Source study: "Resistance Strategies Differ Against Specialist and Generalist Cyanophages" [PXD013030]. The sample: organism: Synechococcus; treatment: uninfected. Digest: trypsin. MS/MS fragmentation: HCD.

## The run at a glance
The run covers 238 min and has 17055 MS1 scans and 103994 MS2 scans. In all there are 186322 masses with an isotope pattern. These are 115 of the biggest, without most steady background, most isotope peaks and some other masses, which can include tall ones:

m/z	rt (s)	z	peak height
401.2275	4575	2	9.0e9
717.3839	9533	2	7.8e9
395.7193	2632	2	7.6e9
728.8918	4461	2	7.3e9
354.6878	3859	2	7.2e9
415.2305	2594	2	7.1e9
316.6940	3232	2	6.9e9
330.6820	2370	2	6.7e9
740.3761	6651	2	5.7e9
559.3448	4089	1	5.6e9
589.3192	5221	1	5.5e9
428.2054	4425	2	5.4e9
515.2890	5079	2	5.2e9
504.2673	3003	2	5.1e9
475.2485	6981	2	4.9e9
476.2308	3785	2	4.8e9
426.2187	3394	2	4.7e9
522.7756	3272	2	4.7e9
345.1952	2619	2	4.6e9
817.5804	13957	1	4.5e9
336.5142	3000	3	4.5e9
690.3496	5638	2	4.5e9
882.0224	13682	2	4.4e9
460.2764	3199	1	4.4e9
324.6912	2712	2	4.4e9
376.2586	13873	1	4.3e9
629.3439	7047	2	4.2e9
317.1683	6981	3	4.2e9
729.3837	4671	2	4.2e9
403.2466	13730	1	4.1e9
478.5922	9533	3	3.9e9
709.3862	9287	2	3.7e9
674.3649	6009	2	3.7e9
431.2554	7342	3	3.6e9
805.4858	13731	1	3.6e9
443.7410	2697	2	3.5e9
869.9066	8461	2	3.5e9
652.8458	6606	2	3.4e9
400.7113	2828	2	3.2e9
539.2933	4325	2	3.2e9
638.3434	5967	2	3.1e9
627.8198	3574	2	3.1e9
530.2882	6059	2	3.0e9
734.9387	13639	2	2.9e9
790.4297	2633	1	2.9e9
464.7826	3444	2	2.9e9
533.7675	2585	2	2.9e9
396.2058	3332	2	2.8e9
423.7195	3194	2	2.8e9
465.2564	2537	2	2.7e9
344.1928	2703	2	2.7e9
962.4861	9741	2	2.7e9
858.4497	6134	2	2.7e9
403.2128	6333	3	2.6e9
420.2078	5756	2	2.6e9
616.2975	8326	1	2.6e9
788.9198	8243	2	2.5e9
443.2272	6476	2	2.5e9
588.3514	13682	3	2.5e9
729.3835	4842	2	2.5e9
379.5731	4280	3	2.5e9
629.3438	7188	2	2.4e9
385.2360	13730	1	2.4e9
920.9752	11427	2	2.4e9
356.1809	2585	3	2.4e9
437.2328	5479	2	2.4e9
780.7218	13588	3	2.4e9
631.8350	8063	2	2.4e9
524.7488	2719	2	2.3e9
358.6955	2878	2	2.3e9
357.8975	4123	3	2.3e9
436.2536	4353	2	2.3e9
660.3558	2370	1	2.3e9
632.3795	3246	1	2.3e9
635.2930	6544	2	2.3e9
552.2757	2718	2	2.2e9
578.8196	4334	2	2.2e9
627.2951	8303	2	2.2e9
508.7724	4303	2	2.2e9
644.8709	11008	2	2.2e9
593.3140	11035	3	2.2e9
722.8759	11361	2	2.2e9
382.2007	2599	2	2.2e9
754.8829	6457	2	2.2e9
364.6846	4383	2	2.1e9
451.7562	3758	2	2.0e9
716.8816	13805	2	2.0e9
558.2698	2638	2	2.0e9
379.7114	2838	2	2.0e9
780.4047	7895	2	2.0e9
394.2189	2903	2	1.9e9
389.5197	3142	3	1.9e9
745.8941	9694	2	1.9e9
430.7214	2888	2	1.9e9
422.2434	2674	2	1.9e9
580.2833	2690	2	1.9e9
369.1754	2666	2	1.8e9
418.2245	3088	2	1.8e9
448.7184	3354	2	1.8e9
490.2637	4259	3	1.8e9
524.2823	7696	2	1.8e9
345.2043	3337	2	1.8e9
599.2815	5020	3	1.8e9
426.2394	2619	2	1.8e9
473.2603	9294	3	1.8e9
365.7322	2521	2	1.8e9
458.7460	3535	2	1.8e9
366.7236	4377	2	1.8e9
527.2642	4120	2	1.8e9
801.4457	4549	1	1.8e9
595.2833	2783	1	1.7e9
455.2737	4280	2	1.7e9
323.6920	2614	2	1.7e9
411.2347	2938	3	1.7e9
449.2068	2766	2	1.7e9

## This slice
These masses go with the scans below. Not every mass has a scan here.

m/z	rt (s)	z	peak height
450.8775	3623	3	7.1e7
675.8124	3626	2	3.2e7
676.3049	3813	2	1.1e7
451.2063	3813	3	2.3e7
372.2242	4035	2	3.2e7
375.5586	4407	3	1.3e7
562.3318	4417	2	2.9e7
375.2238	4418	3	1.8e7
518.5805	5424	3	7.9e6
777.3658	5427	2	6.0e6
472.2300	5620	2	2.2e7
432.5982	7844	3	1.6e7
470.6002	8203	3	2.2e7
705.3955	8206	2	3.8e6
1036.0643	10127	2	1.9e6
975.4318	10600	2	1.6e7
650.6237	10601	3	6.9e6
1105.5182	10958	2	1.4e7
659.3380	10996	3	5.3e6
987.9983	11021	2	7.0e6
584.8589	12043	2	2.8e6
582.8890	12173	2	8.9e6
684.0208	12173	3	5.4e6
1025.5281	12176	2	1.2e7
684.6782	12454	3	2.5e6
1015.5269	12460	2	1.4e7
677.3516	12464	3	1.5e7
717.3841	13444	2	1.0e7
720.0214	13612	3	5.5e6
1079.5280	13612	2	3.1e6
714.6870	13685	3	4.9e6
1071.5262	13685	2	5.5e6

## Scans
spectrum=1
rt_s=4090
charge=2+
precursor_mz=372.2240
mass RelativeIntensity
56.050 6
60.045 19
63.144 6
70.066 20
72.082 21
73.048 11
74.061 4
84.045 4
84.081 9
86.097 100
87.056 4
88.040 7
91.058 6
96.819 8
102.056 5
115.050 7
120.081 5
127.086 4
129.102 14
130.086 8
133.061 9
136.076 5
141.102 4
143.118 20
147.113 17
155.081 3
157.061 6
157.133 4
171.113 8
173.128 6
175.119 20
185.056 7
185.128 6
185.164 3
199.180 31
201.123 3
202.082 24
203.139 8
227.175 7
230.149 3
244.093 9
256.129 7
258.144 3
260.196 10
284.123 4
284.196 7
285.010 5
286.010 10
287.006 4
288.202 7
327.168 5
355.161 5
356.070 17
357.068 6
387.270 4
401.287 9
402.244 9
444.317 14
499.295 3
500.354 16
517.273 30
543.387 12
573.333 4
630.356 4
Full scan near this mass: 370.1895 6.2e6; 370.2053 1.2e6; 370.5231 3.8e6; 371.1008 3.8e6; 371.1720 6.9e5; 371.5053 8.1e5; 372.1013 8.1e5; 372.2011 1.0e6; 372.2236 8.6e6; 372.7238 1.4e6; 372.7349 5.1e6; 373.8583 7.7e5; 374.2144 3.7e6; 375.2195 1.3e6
Peak identities: immonium L/I 86.097, a2 199.180, y5 517.273, immonium V 72.082, y1 175.119, y4 402.244, immonium D 88.040, b2 227.175, y6 630.356
Shortlist: {"LLDAVGR": "95%"}

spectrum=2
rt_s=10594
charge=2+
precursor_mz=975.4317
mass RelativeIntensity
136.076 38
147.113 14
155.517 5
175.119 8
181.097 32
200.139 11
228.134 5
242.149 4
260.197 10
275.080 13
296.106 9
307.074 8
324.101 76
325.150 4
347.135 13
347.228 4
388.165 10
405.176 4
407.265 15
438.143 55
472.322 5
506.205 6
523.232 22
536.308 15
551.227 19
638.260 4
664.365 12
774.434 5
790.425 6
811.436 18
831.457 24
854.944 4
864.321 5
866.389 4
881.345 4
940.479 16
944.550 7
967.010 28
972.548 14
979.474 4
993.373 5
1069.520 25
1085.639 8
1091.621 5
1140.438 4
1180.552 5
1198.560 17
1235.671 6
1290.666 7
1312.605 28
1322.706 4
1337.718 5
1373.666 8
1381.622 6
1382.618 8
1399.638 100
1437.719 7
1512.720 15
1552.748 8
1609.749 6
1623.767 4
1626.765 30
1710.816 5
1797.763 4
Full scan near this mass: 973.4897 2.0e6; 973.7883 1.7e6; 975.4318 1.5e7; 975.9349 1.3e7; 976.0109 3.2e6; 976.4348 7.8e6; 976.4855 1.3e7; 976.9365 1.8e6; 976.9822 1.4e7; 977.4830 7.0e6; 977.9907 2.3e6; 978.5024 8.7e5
Peak identities: y11 1399.638, b2 324.101, b3 438.143, immonium Y 136.076, y13 1626.765, y10 1312.605, y8 1069.520, a4 523.232, b4 551.227, y6 811.436, y9 1198.560, y7 940.479, y12 1512.720, y3 407.265, y4 536.308, y1 147.113, int C(cam)N 275.080, y5 664.365, int NI-CO 200.139, int C(cam)NI 388.165, y2 260.197, a2 296.106, y11-NH3 1382.618, y11-H2O 1381.622, y13-NH3 1609.749, int NI 228.134, b7-NH3 864.321, y9-H2O 1180.552, b5 638.260, b7 881.345, int EFQ 405.176
Shortlist: {"YC(cam)NISNEEEFQEFIK": "99%"}

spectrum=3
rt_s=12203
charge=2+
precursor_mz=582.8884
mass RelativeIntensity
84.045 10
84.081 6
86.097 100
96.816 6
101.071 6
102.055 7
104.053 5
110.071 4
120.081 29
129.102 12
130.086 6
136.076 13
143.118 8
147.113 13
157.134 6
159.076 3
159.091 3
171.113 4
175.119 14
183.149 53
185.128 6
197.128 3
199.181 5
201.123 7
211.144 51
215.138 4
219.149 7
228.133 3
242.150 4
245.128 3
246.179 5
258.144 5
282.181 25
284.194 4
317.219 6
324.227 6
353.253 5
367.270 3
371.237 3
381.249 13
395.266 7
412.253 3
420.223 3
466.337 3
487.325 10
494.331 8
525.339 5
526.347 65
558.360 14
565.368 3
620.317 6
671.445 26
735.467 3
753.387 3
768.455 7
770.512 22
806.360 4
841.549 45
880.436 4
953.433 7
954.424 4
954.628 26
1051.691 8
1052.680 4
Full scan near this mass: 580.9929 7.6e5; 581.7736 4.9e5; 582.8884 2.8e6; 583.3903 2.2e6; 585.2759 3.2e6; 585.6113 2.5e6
Peak identities: immonium L/I 86.097, y11²⁺ 526.347, a2 183.149, b2 211.144, y9 841.549, y10 954.628, y7 671.445, int PLA 282.181, y8 770.512, y6 558.360, y1 147.113, int PLAV 381.249, y1-H2O 129.102, y5 487.325, b5 494.331, y11 1051.691, int AV-CO 143.118, b4 395.266, b3 324.227, immonium K-NH3 84.081, int LA-CO 157.134, y3 317.219, y1-NH3 130.086, int LA 185.128, y2 246.179, int AV 171.113, int LAG 242.150, int LAV 284.194, b8 735.467, int PLAVLA 565.368, a4 367.270, a5 466.337
Shortlist: {"IPLAVLAGIAVK": "99%"}

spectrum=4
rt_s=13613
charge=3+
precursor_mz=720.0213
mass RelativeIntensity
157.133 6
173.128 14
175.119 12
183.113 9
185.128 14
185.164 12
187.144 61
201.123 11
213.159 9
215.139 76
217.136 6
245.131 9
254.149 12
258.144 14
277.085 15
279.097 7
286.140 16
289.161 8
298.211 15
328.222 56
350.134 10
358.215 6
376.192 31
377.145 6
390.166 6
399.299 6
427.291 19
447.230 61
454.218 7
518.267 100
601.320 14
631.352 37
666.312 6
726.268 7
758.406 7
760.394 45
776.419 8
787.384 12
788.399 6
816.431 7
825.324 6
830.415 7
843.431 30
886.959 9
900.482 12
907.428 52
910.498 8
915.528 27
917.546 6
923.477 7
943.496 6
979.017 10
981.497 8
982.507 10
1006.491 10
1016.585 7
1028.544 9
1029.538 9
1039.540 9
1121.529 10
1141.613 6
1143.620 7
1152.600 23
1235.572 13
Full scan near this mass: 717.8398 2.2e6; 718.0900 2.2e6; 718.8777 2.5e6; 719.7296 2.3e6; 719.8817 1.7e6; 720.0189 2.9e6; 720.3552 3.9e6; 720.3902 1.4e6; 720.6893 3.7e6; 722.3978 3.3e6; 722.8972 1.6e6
Peak identities: y5 518.267, b2 215.139, a2 187.144, y4 447.230, b3 328.222, y8 907.428, y7 760.394, y6 631.352, y3 376.192, y8-CH4SO 843.431, b4 427.291, int M(ox)E 277.085, int LA 185.128, y11 1235.572, y1 175.119, int LV-CO 185.164, y9 1006.491, int YDA 350.134, y10 1121.529, int LV 213.159, y2 289.161, b7 776.419, y8²⁺ 454.218, b7-H2O 758.406, int YD 279.097, b8 923.477, int LA-CO 157.133, a4 399.299, int FND 377.145, int M(ox)EL 390.166
Shortlist: {"TLLVYDAFNDVM(ox)ELAASNR": "99%"}

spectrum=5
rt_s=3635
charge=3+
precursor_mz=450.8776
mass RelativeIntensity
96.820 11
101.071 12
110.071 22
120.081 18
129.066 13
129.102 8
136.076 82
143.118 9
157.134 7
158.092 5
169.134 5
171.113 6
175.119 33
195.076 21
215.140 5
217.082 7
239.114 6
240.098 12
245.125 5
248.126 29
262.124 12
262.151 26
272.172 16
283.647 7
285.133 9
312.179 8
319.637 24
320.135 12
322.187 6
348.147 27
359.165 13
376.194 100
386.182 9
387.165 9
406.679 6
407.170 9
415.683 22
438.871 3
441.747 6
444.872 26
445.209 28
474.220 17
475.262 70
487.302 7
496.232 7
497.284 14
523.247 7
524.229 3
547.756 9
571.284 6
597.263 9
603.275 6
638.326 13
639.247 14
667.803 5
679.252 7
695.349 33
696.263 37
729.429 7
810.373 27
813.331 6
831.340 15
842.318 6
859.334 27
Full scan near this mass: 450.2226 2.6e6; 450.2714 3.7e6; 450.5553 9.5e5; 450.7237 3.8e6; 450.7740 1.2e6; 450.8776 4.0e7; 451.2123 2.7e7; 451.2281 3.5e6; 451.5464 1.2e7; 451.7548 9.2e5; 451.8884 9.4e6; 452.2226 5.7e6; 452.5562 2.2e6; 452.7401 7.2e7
Peak identities: y3 376.194, immonium Y 136.076, y4 475.262, y1 175.119, y6 695.349, precursor-H2O³⁺ iso1 445.209, b6-H2O²⁺ 348.147, b7-NH3 859.334, y7 810.373, precursor-H2O³⁺ 444.872, y2 262.151, b5-H2O²⁺ 319.637, immonium H 110.071, immonium F 120.081, y8²⁺ 474.220, b5-NH3 639.247, y5 638.326, y3-NH3 359.165, b2-NH3 240.098, b4-H2O²⁺ 262.124, a1 101.071, int FH 285.133, b3-NH3 387.165, y9²⁺ 547.756, b3-H2O 386.182, b2-H2O 239.114, y10-NH3²⁺ 603.275, y2-NH3 245.125, y1-NH3 158.092, b4-NH3 524.229
Shortlist: {"QQFHDGYVNSR": "99%"}

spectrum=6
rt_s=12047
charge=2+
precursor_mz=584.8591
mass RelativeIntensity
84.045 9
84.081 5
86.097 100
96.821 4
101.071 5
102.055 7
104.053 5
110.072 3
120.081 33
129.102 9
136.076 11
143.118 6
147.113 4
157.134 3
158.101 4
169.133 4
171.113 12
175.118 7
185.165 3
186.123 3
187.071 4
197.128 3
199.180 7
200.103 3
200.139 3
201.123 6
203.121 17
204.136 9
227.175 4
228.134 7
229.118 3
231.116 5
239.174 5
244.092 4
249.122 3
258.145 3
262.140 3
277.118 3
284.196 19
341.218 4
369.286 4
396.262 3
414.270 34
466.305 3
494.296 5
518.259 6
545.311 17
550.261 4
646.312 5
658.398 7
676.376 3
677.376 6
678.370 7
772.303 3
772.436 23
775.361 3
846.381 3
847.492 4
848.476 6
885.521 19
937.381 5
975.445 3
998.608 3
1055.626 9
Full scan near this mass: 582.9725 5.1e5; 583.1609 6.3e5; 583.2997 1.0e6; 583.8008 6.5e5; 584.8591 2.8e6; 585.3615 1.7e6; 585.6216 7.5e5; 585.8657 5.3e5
Peak identities: immonium L/I 86.097, y4 414.270, y7 772.436, y8 885.521, b3 284.196, y5 545.311, b2 171.113, y1-H2O 129.102, y2 204.136, y10 1055.626, int LN 228.134, y6 658.398, int IL-CO 199.180, a2 143.118, immonium K-NH3 84.081, immonium M 104.053, b5-NH3 494.296, int ILN 341.218, int IL 227.175, y1 147.113, y4-H2O 396.262, y2-H2O 186.123, int LN-CO 200.139, y9 998.608
Shortlist: {"IGILNIMPLGK": "99%"}

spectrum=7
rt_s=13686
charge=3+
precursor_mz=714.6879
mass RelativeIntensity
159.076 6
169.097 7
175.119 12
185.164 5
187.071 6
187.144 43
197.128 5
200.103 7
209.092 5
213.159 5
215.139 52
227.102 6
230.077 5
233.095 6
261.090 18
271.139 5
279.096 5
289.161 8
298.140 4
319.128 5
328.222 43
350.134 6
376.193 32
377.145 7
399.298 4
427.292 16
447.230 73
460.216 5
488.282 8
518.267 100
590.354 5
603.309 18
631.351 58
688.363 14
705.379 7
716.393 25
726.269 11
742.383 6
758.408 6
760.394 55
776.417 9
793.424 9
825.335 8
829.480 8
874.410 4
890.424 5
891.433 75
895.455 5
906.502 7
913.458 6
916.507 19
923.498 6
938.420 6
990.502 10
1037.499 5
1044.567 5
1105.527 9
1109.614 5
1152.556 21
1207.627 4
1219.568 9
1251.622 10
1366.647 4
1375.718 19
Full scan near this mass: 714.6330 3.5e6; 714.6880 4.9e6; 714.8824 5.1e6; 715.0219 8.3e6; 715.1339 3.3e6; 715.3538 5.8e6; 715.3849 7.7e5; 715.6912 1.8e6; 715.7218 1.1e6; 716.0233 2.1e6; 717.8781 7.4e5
Against scan 4, this peptide measures about 16.00 Da lighter. Shared peaks include that scan's b7, y1, y2, y3, y4, y5, y6 and y7. Shifted by that mass: that scan's y8 to 891.433, y9 to 990.502, y10 to 1105.527, y11 to 1219.568.
Peak identities: y5 518.267, y8 891.433, y4 447.230, y6 631.351, y7 760.394, b2 215.139, a2 187.144, b3 328.222, y3 376.193, b10 1152.556, int ME 261.090, b4 427.292, y1 175.119, b11 1251.622, y9 990.502, y11 1219.568, b7 776.417, y10 1105.527, y2 289.161, int FND 377.145, b6 705.379, int AS 159.076, int DA 187.071, int ME-CO 233.095, b7-H2O 758.408, y7-H2O 742.383, int YDA 350.134, b5 590.354, int LV-CO 185.164, int ND 230.077, int YD 279.096, int LV 213.159, b2-H2O 197.128, y8-NH3 874.410, a4 399.298, y12 1366.647
Shortlist: {"TLLVYDAFNDVMELAASNR": "99%"}

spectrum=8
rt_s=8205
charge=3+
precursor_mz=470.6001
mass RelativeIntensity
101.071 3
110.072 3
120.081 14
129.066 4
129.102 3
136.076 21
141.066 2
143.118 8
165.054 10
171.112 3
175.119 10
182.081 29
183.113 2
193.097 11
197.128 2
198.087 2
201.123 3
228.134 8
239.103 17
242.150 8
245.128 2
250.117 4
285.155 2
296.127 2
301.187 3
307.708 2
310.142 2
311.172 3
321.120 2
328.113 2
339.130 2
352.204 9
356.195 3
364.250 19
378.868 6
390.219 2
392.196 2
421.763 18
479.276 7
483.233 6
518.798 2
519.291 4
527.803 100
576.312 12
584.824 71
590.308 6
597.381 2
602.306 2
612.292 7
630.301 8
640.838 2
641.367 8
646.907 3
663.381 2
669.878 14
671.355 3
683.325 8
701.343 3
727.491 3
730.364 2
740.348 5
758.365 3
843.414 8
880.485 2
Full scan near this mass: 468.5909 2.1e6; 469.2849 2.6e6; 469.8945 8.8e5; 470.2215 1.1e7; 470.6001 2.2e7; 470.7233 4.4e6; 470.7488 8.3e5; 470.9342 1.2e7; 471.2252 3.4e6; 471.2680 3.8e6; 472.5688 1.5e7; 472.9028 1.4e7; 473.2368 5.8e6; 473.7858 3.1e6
Peak identities: y9²⁺ 527.803, y10²⁺ 584.824, y6²⁺ 364.250, y7²⁺ 421.763, y12²⁺ 669.878, y10-NH3²⁺ 576.312, y1 175.119, y11²⁺ 641.367, int IN 228.134, b3 242.150, int GI-CO 143.118, y8²⁺ 479.276, y9-NH3²⁺ 519.291, b2 129.066, int GI 171.112, a2 101.071, b4 356.195, y6 727.491, y5-NH3 597.381, int GIN 285.155, y5²⁺ 307.708, y10³⁺ 390.219, int PDD 328.113, y9-H2O²⁺ 518.798
Shortlist: {"AGINPDDLAVIRR": "99%"}

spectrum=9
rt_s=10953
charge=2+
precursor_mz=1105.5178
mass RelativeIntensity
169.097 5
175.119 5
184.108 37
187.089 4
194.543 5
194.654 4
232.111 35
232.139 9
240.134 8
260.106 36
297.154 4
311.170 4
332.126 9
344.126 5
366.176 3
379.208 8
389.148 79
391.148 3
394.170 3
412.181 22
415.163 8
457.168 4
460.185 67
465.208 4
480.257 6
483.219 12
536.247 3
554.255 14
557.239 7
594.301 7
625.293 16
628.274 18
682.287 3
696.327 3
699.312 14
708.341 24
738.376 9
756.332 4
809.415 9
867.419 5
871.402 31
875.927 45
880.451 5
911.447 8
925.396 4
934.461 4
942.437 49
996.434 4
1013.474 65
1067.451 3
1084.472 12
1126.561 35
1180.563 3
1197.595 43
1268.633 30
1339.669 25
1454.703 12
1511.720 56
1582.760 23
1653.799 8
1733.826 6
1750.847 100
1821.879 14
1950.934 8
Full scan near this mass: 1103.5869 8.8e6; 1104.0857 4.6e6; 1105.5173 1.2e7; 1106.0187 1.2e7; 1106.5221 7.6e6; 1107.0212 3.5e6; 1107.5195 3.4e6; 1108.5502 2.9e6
Peak identities: none made
Shortlist: not identified

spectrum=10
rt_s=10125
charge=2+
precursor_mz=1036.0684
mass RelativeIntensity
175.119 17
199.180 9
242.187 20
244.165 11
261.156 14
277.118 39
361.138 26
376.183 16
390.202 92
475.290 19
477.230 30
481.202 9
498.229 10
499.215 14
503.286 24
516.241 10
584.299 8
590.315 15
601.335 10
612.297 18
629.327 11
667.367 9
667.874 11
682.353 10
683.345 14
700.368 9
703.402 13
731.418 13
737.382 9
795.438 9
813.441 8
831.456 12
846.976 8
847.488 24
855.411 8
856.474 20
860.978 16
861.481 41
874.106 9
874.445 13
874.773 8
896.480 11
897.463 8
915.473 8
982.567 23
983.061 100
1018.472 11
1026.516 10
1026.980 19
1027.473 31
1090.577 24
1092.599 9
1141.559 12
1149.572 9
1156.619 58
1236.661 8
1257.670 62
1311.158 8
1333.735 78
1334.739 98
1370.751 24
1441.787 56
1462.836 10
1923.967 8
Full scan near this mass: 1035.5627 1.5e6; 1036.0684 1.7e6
Peak identities: y12 1257.670, y11 1156.619, y14 1441.787, y5 477.230, y13 1370.751, b7-NH3 612.297, y4 376.183, y6 590.315, y3 261.156, b6-NH3 499.215, y7 703.402, b10-H2O 896.480, b7 629.327, b8-H2O 682.353, b6 516.241, b6-H2O 498.229, b9-H2O 795.438, b8 700.368, b9 813.441, b10-NH3 897.463
Shortlist: {"LSSGNGIAITPEQVLITN(deam)GGK selected as M+1": "90%"}

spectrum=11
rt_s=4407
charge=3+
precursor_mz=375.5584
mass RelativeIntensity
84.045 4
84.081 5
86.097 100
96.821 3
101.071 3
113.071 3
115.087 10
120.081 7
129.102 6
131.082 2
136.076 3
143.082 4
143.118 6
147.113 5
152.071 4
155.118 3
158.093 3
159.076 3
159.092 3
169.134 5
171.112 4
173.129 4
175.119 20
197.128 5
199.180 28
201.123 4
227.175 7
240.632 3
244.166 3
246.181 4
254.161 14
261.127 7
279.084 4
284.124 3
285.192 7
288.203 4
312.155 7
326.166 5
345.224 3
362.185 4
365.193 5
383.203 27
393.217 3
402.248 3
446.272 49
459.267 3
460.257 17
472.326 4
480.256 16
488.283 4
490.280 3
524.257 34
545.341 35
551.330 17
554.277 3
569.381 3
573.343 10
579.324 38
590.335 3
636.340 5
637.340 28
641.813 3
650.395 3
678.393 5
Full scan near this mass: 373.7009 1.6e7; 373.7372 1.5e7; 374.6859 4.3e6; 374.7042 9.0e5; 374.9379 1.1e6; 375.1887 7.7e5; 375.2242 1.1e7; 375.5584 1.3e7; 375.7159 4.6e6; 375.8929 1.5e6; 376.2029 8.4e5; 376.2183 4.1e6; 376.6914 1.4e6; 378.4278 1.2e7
Peak identities: immonium L/I 86.097, y4 446.272, b5 579.324, y5 545.341, b3 383.203, y1 175.119, a5 551.330, b4 480.256, b2 254.161, int VA-CO 143.118, b6 678.393, b3-H2O 365.193, int PV 197.128, int PV-CO 169.134, int VA 171.112, int SL-CO 173.129, y2 288.203, int SL 201.123, immonium E-H2O 84.045, int AS 159.076, b4²⁺ 240.632, a6 650.395, y1-NH3 158.093, int AS-CO 131.082
Shortlist: {"RPEPVVASLR selected as M+1": "99%"}

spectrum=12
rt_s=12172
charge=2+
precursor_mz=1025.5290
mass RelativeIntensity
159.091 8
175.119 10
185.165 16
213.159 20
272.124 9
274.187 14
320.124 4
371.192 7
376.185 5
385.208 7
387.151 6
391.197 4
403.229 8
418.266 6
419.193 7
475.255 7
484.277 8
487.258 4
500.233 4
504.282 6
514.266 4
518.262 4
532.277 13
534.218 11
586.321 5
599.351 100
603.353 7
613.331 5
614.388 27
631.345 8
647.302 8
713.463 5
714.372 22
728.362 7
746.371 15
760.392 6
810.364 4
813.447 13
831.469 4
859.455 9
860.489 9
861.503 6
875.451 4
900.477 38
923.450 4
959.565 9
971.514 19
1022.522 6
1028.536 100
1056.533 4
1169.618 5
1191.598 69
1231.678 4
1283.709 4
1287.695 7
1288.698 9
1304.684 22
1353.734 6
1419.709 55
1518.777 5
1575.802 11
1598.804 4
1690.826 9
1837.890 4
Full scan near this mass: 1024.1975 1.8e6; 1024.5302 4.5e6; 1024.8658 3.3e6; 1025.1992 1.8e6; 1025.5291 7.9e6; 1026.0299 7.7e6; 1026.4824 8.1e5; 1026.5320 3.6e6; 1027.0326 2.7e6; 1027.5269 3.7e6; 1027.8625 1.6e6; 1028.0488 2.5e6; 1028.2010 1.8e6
Peak identities: y10 1028.536, y5 599.351, y11 1191.598, y13 1419.709, y8 900.477, y6 714.372, y12 1304.684, b2 213.159, y9 971.514, a2 185.165, b7 746.371, y2 274.187, y7 813.447, b5 532.277, y15 1575.802, y1 175.119, int DGV 272.124, b8 859.455, y16 1690.826, b6 631.345, y3 403.229, b4 475.255, a6 603.353, int GVDL 385.208, int FDGV 419.193, b7-H2O 728.362, int DGVD 387.151, a5 504.282, b9 1022.522, y14 1518.777, int LFD 376.185, b6-H2O 613.331, y17 1837.890, int FDG 320.124, b5-H2O 514.266
Shortlist: {"VLFDGVDLYGASVDPVEVR": "99%"}

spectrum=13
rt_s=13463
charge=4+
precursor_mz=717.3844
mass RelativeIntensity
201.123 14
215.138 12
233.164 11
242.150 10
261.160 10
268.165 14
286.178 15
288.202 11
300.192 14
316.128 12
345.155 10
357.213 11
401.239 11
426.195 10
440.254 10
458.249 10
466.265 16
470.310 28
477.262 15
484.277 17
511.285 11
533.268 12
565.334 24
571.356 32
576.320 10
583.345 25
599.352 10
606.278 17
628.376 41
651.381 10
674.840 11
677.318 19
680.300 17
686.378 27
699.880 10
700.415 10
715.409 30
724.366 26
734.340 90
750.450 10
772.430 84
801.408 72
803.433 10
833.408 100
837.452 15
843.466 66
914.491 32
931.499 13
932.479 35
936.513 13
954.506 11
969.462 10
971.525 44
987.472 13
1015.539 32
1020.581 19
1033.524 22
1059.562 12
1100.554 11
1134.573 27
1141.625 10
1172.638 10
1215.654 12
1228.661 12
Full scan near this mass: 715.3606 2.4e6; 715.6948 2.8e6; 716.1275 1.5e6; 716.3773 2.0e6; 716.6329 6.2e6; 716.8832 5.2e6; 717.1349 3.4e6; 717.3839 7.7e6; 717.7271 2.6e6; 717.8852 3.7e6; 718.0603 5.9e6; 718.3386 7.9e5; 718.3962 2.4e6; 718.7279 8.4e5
Peak identities: y8 772.430, y9 843.466, y10 971.525, y6 628.376, y5 571.356, y7 715.409, y10-H2O²⁺ 477.262, b3 286.178, b3-H2O 268.165, int TVV 300.192, b12-H2O 987.472, y13 1228.661, b4 357.213, y2 288.202, y10-NH3 954.506, b13-H2O 1100.554, b6-H2O 511.285, b5-H2O 440.254, y12 1141.625
Shortlist: {"VSVATAGGTSSSLFTVVASGIQAGSGPSVIR selected as M+3": "90%"}

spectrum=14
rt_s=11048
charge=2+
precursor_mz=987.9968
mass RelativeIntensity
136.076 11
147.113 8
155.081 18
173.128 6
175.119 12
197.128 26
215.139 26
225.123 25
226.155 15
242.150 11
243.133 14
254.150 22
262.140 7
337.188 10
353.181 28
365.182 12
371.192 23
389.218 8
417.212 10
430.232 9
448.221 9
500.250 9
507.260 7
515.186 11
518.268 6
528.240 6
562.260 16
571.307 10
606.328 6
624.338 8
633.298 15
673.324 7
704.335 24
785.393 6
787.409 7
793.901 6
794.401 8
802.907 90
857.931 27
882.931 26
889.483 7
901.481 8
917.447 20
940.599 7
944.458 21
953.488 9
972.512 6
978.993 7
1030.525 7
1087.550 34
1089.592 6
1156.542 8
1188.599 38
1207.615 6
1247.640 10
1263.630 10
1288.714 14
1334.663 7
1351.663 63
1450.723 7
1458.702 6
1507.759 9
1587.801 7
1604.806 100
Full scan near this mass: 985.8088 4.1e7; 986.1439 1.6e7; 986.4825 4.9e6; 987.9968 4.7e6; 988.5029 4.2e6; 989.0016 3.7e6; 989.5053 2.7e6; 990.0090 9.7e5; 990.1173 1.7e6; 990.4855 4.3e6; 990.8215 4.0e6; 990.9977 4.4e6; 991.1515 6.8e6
Peak identities: y15 1604.806, y15²⁺ 802.907, y12 1351.663, y11 1188.599, y10 1087.550, b3-H2O 353.181, y16-H2O²⁺ 857.931, a2 215.139, b2-H2O 225.123, y6 704.335, b3 371.192, int PGV 254.150, y8 917.447, int PG 155.081, y4 562.260, y5 633.298, b2 243.133, immonium Y 136.076, int IQ 242.150, int PGVY 417.212, y14 1507.759, y3 448.221, y1 147.113, b6 624.338, y15-NH3²⁺ 794.401, y13 1450.723, precursor-H2O²⁺ 978.993, b5-H2O 507.260, y2 262.140, y9 1030.525, b6-H2O 606.328, y7-H2O 785.393, y15-H2O²⁺ 793.901
Shortlist: {"EIQPGVYTGLNVAANWDK": "99%"}

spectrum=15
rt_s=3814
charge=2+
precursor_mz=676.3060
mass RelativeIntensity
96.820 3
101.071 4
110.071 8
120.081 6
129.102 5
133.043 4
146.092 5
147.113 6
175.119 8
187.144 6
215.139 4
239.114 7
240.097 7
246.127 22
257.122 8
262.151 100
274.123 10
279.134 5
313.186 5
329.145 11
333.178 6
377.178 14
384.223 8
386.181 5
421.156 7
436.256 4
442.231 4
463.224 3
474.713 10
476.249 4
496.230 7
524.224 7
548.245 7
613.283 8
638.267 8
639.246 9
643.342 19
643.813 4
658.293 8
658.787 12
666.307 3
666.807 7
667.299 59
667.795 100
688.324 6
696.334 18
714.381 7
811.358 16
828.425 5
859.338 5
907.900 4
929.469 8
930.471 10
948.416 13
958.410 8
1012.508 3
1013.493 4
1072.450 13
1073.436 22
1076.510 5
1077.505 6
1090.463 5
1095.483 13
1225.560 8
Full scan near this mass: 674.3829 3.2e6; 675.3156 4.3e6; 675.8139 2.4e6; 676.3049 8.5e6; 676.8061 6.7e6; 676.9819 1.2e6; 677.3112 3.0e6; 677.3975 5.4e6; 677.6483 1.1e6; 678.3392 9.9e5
Relative to scan 5, the neutral mass is about 0.99 Da heavier. Shared peaks include scan 5's y1 and y2. Moved by the same mass, divided by the ion's charge: that scan's y3 to 377.178, y4 to 476.249, y6 to 696.334, y7 to 811.358, y8²⁺ to 474.713.
Peak identities: precursor-NH3²⁺ 667.795, y2 262.151, precursor-H2O²⁺ 667.299, b9-NH3 1073.436, y6 696.334, y7 811.358, y3 377.178, b9-H2O 1072.450, y9 1095.483, y8 948.416, y8²⁺ 474.713, b5-NH3 639.246, y1 175.119, immonium H 110.071, b2 257.122, b5-H2O 638.267, b8-NH3 958.410, b2-H2O 239.114, b2-NH3 240.097, y9²⁺ 548.245, b4-NH3 524.224, immonium F 120.081, b9 1090.463, b7-NH3 859.338, b3-H2O 386.181, a1 101.071, y4 476.249
Shortlist: {"QQFHDGYVN(deam)SR": "99%"}

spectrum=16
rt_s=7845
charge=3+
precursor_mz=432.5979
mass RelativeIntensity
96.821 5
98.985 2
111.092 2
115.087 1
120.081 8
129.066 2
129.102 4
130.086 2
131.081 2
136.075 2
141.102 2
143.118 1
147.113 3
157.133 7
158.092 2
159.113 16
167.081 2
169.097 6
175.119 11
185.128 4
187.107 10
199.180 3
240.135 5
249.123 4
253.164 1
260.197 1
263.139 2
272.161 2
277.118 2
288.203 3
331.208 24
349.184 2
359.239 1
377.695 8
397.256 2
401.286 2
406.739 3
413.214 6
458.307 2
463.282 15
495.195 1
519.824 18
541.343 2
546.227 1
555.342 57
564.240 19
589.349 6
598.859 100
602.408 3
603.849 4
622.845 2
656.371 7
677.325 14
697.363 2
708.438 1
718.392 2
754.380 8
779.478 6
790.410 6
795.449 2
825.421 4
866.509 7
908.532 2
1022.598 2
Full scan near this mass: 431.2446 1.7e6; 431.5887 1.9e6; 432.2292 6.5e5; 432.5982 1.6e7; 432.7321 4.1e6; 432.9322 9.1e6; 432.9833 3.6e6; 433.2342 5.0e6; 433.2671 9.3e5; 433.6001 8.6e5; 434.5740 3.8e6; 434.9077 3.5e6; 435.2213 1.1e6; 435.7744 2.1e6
Peak identities: y11²⁺ 598.859, y10²⁺ 555.342, y3 331.208, y9²⁺ 519.824, a2 159.113, y8²⁺ 463.282, y1 175.119, b2 187.107, y6 656.371, int AL-CO 157.133, b2-H2O 169.097, b3-H2O 240.135, int AL 185.128, y7²⁺ 406.739, int SAL 272.161, y8-NH3 908.532, y1-NH3 158.092, y7-NH3 795.449, b10 1022.598
Shortlist: {"VSALLRPLDGVR": "99%"}

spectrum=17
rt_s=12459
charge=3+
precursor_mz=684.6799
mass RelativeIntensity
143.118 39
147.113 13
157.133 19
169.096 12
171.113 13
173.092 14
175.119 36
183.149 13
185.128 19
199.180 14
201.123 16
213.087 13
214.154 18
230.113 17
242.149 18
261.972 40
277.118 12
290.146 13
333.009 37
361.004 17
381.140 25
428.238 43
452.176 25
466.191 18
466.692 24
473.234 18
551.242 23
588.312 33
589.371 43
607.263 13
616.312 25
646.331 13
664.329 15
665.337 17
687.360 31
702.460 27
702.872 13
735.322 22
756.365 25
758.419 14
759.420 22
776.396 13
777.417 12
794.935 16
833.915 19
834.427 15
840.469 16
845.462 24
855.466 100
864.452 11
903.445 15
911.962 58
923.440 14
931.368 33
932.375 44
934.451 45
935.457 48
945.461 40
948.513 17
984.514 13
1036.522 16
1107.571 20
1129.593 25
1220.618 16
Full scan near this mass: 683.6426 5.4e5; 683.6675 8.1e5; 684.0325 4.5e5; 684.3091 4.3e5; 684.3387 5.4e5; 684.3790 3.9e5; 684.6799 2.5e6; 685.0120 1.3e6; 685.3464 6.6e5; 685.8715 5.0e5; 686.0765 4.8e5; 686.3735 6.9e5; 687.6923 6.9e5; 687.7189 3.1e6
Peak identities: y17²⁺ 911.962, y8 945.461, y1 175.119, y10 1129.593, y6 735.322, b11 1107.571, y15²⁺ 833.915, y8²⁺ 473.234, b2 230.113, b10 1036.522, y17-NH3²⁺ 903.445, b9 923.440, b2-NH3 213.087, y5 607.263
Shortlist: {"TQGVDLSSLLAPIQSSEER plus a sodium ion in place of a proton (+21.982 Da), site not determined": "40%"}

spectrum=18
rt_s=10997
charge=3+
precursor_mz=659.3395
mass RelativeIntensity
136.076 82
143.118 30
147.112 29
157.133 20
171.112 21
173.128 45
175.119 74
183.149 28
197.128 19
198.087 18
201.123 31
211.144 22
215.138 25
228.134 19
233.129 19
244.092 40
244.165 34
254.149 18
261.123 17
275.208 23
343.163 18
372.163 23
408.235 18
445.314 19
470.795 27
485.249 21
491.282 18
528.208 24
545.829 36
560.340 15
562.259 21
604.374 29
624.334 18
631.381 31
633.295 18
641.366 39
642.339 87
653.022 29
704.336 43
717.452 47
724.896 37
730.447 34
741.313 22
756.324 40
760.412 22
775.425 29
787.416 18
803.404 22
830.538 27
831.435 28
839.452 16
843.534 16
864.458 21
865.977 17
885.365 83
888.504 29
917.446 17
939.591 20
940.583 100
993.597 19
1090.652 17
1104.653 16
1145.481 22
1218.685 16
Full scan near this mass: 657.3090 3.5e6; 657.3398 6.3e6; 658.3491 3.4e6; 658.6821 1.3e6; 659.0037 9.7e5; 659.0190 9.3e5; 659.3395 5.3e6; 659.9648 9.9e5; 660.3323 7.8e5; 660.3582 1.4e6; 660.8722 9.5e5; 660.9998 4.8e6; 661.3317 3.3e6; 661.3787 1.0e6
Peak identities: immonium Y 136.076, y6 704.336, y1 147.112, a2 215.138, y7 803.404, y4 562.259, b6 624.334, y5 633.295, y8 917.446
Shortlist: {"EIQPGVYTGLNVAANWDK selected as M+1": "90%"}

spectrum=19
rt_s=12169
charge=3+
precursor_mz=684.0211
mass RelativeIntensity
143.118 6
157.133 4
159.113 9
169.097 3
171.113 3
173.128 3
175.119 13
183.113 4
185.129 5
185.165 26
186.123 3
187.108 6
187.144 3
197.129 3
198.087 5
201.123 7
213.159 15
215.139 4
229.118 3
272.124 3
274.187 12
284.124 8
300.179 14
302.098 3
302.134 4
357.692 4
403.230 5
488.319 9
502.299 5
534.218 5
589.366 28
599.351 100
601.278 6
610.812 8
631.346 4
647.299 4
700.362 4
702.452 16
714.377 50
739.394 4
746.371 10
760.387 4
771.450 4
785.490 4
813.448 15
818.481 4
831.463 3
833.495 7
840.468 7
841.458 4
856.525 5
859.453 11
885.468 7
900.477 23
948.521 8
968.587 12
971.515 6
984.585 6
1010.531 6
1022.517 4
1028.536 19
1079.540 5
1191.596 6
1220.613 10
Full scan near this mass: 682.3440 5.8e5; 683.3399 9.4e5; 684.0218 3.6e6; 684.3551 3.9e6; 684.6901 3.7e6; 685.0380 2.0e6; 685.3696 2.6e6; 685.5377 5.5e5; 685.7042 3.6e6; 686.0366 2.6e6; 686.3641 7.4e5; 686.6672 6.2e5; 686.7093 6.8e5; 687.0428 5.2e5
The same neutral mass as scan 12, in a different charge state and at about the same time. The peaks in common include that scan's y3, y5, y6, y7, y8, y9, y10 and y11.
Peak identities: y5 599.351, y6 714.377, a2 185.165, y8 900.477, y10 1028.536, y7 813.448, b2 213.159, y5²⁺ 300.179, y1 175.119, y2 274.187, b8 859.453, b7 746.371, int SV-CO 159.113, int SVD-H2O 284.124, int DL-CO 201.123, int SV 187.108, y11 1191.596, y9 971.515, y10-H2O 1010.531, y3 403.230, y4 502.299, b10 1079.540, int SVD 302.134, y6²⁺ 357.692, b9 1022.517, b6 631.346, a8 831.463, int DGV 272.124, int DL 229.118, int PV 197.129, int SV-H2O 169.097
Shortlist: {"VLFDGVDLYGASVDPVEVR": "99%"}

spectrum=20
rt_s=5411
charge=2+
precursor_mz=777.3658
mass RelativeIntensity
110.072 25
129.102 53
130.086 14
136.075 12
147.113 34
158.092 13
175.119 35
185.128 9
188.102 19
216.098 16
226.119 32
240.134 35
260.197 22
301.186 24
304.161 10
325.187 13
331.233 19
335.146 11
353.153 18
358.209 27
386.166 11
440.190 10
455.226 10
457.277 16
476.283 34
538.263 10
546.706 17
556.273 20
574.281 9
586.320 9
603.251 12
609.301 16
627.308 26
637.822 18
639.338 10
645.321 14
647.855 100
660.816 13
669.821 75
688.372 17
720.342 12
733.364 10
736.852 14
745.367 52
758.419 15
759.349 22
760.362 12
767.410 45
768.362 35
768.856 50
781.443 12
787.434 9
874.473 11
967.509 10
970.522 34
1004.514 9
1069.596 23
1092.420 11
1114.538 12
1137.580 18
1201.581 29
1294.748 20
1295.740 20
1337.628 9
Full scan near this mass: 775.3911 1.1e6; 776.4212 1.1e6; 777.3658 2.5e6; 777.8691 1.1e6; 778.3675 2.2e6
Peak identities: y12²⁺ 669.821, y1-H2O 129.102, precursor-CH4SO²⁺ 745.367, precursor-NH3²⁺ 768.856, precursor-H2O²⁺ 768.362, y1 147.113, y11 1201.581, immonium H 110.072, y2 260.197, y3 331.233, a2 188.102, b3 353.153, y12-CH4SO²⁺ 637.822, y11-CH4SO 1137.580, b10-H2O²⁺ 546.706, b2 216.098, y1-NH3 130.086, y12-H2O²⁺ 660.816, y7 781.443, y10 1114.538, b11-H2O²⁺ 603.251, immonium Y 136.075, y13²⁺ 720.342, b3-H2O 335.146, y9 967.509, b4 440.190
Shortlist: {"NTHSM(ox)ADSYSLAIK": "99%"}

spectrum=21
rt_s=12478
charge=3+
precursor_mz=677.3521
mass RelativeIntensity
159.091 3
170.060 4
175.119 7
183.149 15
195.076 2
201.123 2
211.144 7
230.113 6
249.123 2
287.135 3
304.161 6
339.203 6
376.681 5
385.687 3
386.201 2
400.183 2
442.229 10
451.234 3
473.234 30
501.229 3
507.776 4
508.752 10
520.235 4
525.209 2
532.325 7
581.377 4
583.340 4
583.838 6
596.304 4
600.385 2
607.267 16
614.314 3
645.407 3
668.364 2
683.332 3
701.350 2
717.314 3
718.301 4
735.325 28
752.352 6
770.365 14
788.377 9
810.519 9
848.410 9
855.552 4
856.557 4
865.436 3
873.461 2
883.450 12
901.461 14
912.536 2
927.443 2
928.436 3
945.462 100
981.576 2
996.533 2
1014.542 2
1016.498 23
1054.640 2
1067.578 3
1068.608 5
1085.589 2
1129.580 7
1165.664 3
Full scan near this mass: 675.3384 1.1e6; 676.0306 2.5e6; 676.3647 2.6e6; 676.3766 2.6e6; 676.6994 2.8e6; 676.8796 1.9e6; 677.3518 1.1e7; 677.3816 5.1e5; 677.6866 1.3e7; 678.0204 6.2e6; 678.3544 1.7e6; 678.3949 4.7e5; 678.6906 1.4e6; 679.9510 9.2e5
Peak identities: y8 945.462, y8²⁺ 473.234, y6 735.325, y9 1016.498, y5 607.267, int PI-CO 183.149, b9 901.461, b8-H2O 770.365, b9-H2O 883.450, y9²⁺ 508.752, b8 788.377, y7 848.410, int PI 211.144, y10 1129.580, y1 175.119, int PIQ 339.203, y2 304.161, b2 230.113, y6-NH3 718.301, y4 520.235, b6-H2O 596.304, b7-H2O 683.332, b6 614.314, b11-H2O 1067.578, y8-NH3 928.436, y6-H2O 717.314, b3 287.135, b5 501.229, b10-H2O 996.533, b4 386.201, b11 1085.589, a9 873.461, int LS 201.123, y8-H2O 927.443, b10 1014.542, b7 701.350, int QGVD 400.183
Shortlist: {"TQGVDLSSLLAPIQSSEER": "99%"}

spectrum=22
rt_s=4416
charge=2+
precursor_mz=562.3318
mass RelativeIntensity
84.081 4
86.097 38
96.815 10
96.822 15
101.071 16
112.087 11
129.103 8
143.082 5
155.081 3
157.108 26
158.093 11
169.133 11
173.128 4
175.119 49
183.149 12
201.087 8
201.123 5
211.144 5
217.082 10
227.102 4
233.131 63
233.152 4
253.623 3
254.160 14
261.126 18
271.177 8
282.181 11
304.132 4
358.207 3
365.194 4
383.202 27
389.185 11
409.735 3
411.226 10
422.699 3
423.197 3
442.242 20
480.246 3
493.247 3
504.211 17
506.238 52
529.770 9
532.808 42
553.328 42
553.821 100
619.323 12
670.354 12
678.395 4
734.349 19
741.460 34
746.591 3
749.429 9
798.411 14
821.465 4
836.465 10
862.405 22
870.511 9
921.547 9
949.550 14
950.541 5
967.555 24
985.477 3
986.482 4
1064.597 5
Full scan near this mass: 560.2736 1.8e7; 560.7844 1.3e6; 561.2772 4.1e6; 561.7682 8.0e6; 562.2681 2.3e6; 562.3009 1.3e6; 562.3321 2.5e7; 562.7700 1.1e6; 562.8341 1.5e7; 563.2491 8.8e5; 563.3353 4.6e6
Peak identities: precursor-NH3²⁺ 553.821, y1 175.119, precursor-H2O²⁺ 553.328, immonium L/I 86.097, y7 741.460, b3 383.202, y1-H2O 157.108, y9 967.555, b2 254.160, b9 949.550, y1-NH3 158.093, immonium R-NH3 112.087, b8 836.465, b7 749.429, y8 870.511, a9 921.547, y2-NH3 271.177, int SL 201.123, y9-NH3 950.541, int SL-CO 173.128, b3-H2O 365.194, int PE 227.102, b6 678.395, b8-H2O²⁺ 409.735, y3-NH3 358.207
Shortlist: {"RPEPVVASLR": "99%"}
Likely co-fragmented peptide: M(ox)LQDIPSM(ox)R (2+), giving b2 261.126, b3 389.185, b4 504.211, y4 506.238, y5 619.323, y6 734.349, y7 862.405

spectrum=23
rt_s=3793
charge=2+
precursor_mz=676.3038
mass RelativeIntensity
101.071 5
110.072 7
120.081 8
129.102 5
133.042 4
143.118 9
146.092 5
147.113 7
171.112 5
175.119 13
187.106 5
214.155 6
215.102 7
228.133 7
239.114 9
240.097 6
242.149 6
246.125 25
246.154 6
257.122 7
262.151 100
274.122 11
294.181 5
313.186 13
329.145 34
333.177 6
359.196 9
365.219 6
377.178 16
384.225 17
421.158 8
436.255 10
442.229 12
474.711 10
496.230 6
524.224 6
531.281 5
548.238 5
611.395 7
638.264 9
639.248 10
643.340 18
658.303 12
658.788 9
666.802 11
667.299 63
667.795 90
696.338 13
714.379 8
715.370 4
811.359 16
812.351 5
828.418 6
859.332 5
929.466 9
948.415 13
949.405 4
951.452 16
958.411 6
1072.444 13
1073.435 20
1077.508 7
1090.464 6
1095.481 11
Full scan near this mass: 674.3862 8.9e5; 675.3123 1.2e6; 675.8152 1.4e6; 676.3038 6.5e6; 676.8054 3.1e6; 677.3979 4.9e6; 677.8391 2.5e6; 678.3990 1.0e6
Same precursor as scan 15 and at about the same time. The peaks in common include that scan's y2, y3, y6, y7, y8, y8²⁺, y9 and y9²⁺.
Peak identities: y2 262.151, precursor-NH3²⁺ 667.795, precursor-H2O²⁺ 667.299, b9-NH3 1073.435, y3 377.178, y7 811.359, y6 696.338, b9-H2O 1072.444, y8 948.415, y1 175.119, y9 1095.481, y8²⁺ 474.711, b5-NH3 639.248, b2-H2O 239.114, b5-H2O 638.264, immonium F 120.081, immonium H 110.072, int VN(deam) 215.102, b2 257.122, b4-NH3 524.224, b2-NH3 240.097, b9 1090.464, b8-NH3 958.411, a1 101.071, b7-NH3 859.332, y9²⁺ 548.238, int VN(deam)-CO 187.106
Shortlist: {"QQFHDGYVN(deam)SR": "99%"}

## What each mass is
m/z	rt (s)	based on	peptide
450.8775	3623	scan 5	QQFHDGYVNSR
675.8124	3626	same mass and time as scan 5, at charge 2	QQFHDGYVNSR
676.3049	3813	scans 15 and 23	QQFHDGYVN(deam)SR
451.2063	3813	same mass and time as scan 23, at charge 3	QQFHDGYVN(deam)SR
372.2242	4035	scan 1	LLDAVGR
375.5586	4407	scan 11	RPEPVVASLR selected as M+1
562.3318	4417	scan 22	RPEPVVASLR
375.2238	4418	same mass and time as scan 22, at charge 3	RPEPVVASLR
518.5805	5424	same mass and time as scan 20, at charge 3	NTHSM(ox)ADSYSLAIK
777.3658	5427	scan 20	NTHSM(ox)ADSYSLAIK
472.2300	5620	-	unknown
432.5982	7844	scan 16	VSALLRPLDGVR
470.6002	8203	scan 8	AGINPDDLAVIRR
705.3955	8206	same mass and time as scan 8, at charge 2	AGINPDDLAVIRR
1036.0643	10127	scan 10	LSSGNGIAITPEQVLITN(deam)GGK selected as M+1
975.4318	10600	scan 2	YC(cam)NISNEEEFQEFIK
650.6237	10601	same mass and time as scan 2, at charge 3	YC(cam)NISNEEEFQEFIK
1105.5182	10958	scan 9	unknown
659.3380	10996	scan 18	EIQPGVYTGLNVAANWDK selected as M+1
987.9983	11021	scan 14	EIQPGVYTGLNVAANWDK
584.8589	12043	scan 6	IGILNIMPLGK
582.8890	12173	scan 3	IPLAVLAGIAVK
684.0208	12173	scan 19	VLFDGVDLYGASVDPVEVR
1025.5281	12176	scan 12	VLFDGVDLYGASVDPVEVR
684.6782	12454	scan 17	TQGVDLSSLLAPIQSSEER with a sodium ion in place of a proton (+21.982 Da) (unlocalised) (only a guess)
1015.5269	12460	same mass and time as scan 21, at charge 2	TQGVDLSSLLAPIQSSEER
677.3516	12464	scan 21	TQGVDLSSLLAPIQSSEER
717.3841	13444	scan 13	VSVATAGGTSSSLFTVVASGIQAGSGPSVIR selected as M+3
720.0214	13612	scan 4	TLLVYDAFNDVM(ox)ELAASNR
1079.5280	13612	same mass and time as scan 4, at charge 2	TLLVYDAFNDVM(ox)ELAASNR
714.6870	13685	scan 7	TLLVYDAFNDVMELAASNR
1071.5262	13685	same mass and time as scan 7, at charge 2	TLLVYDAFNDVMELAASNR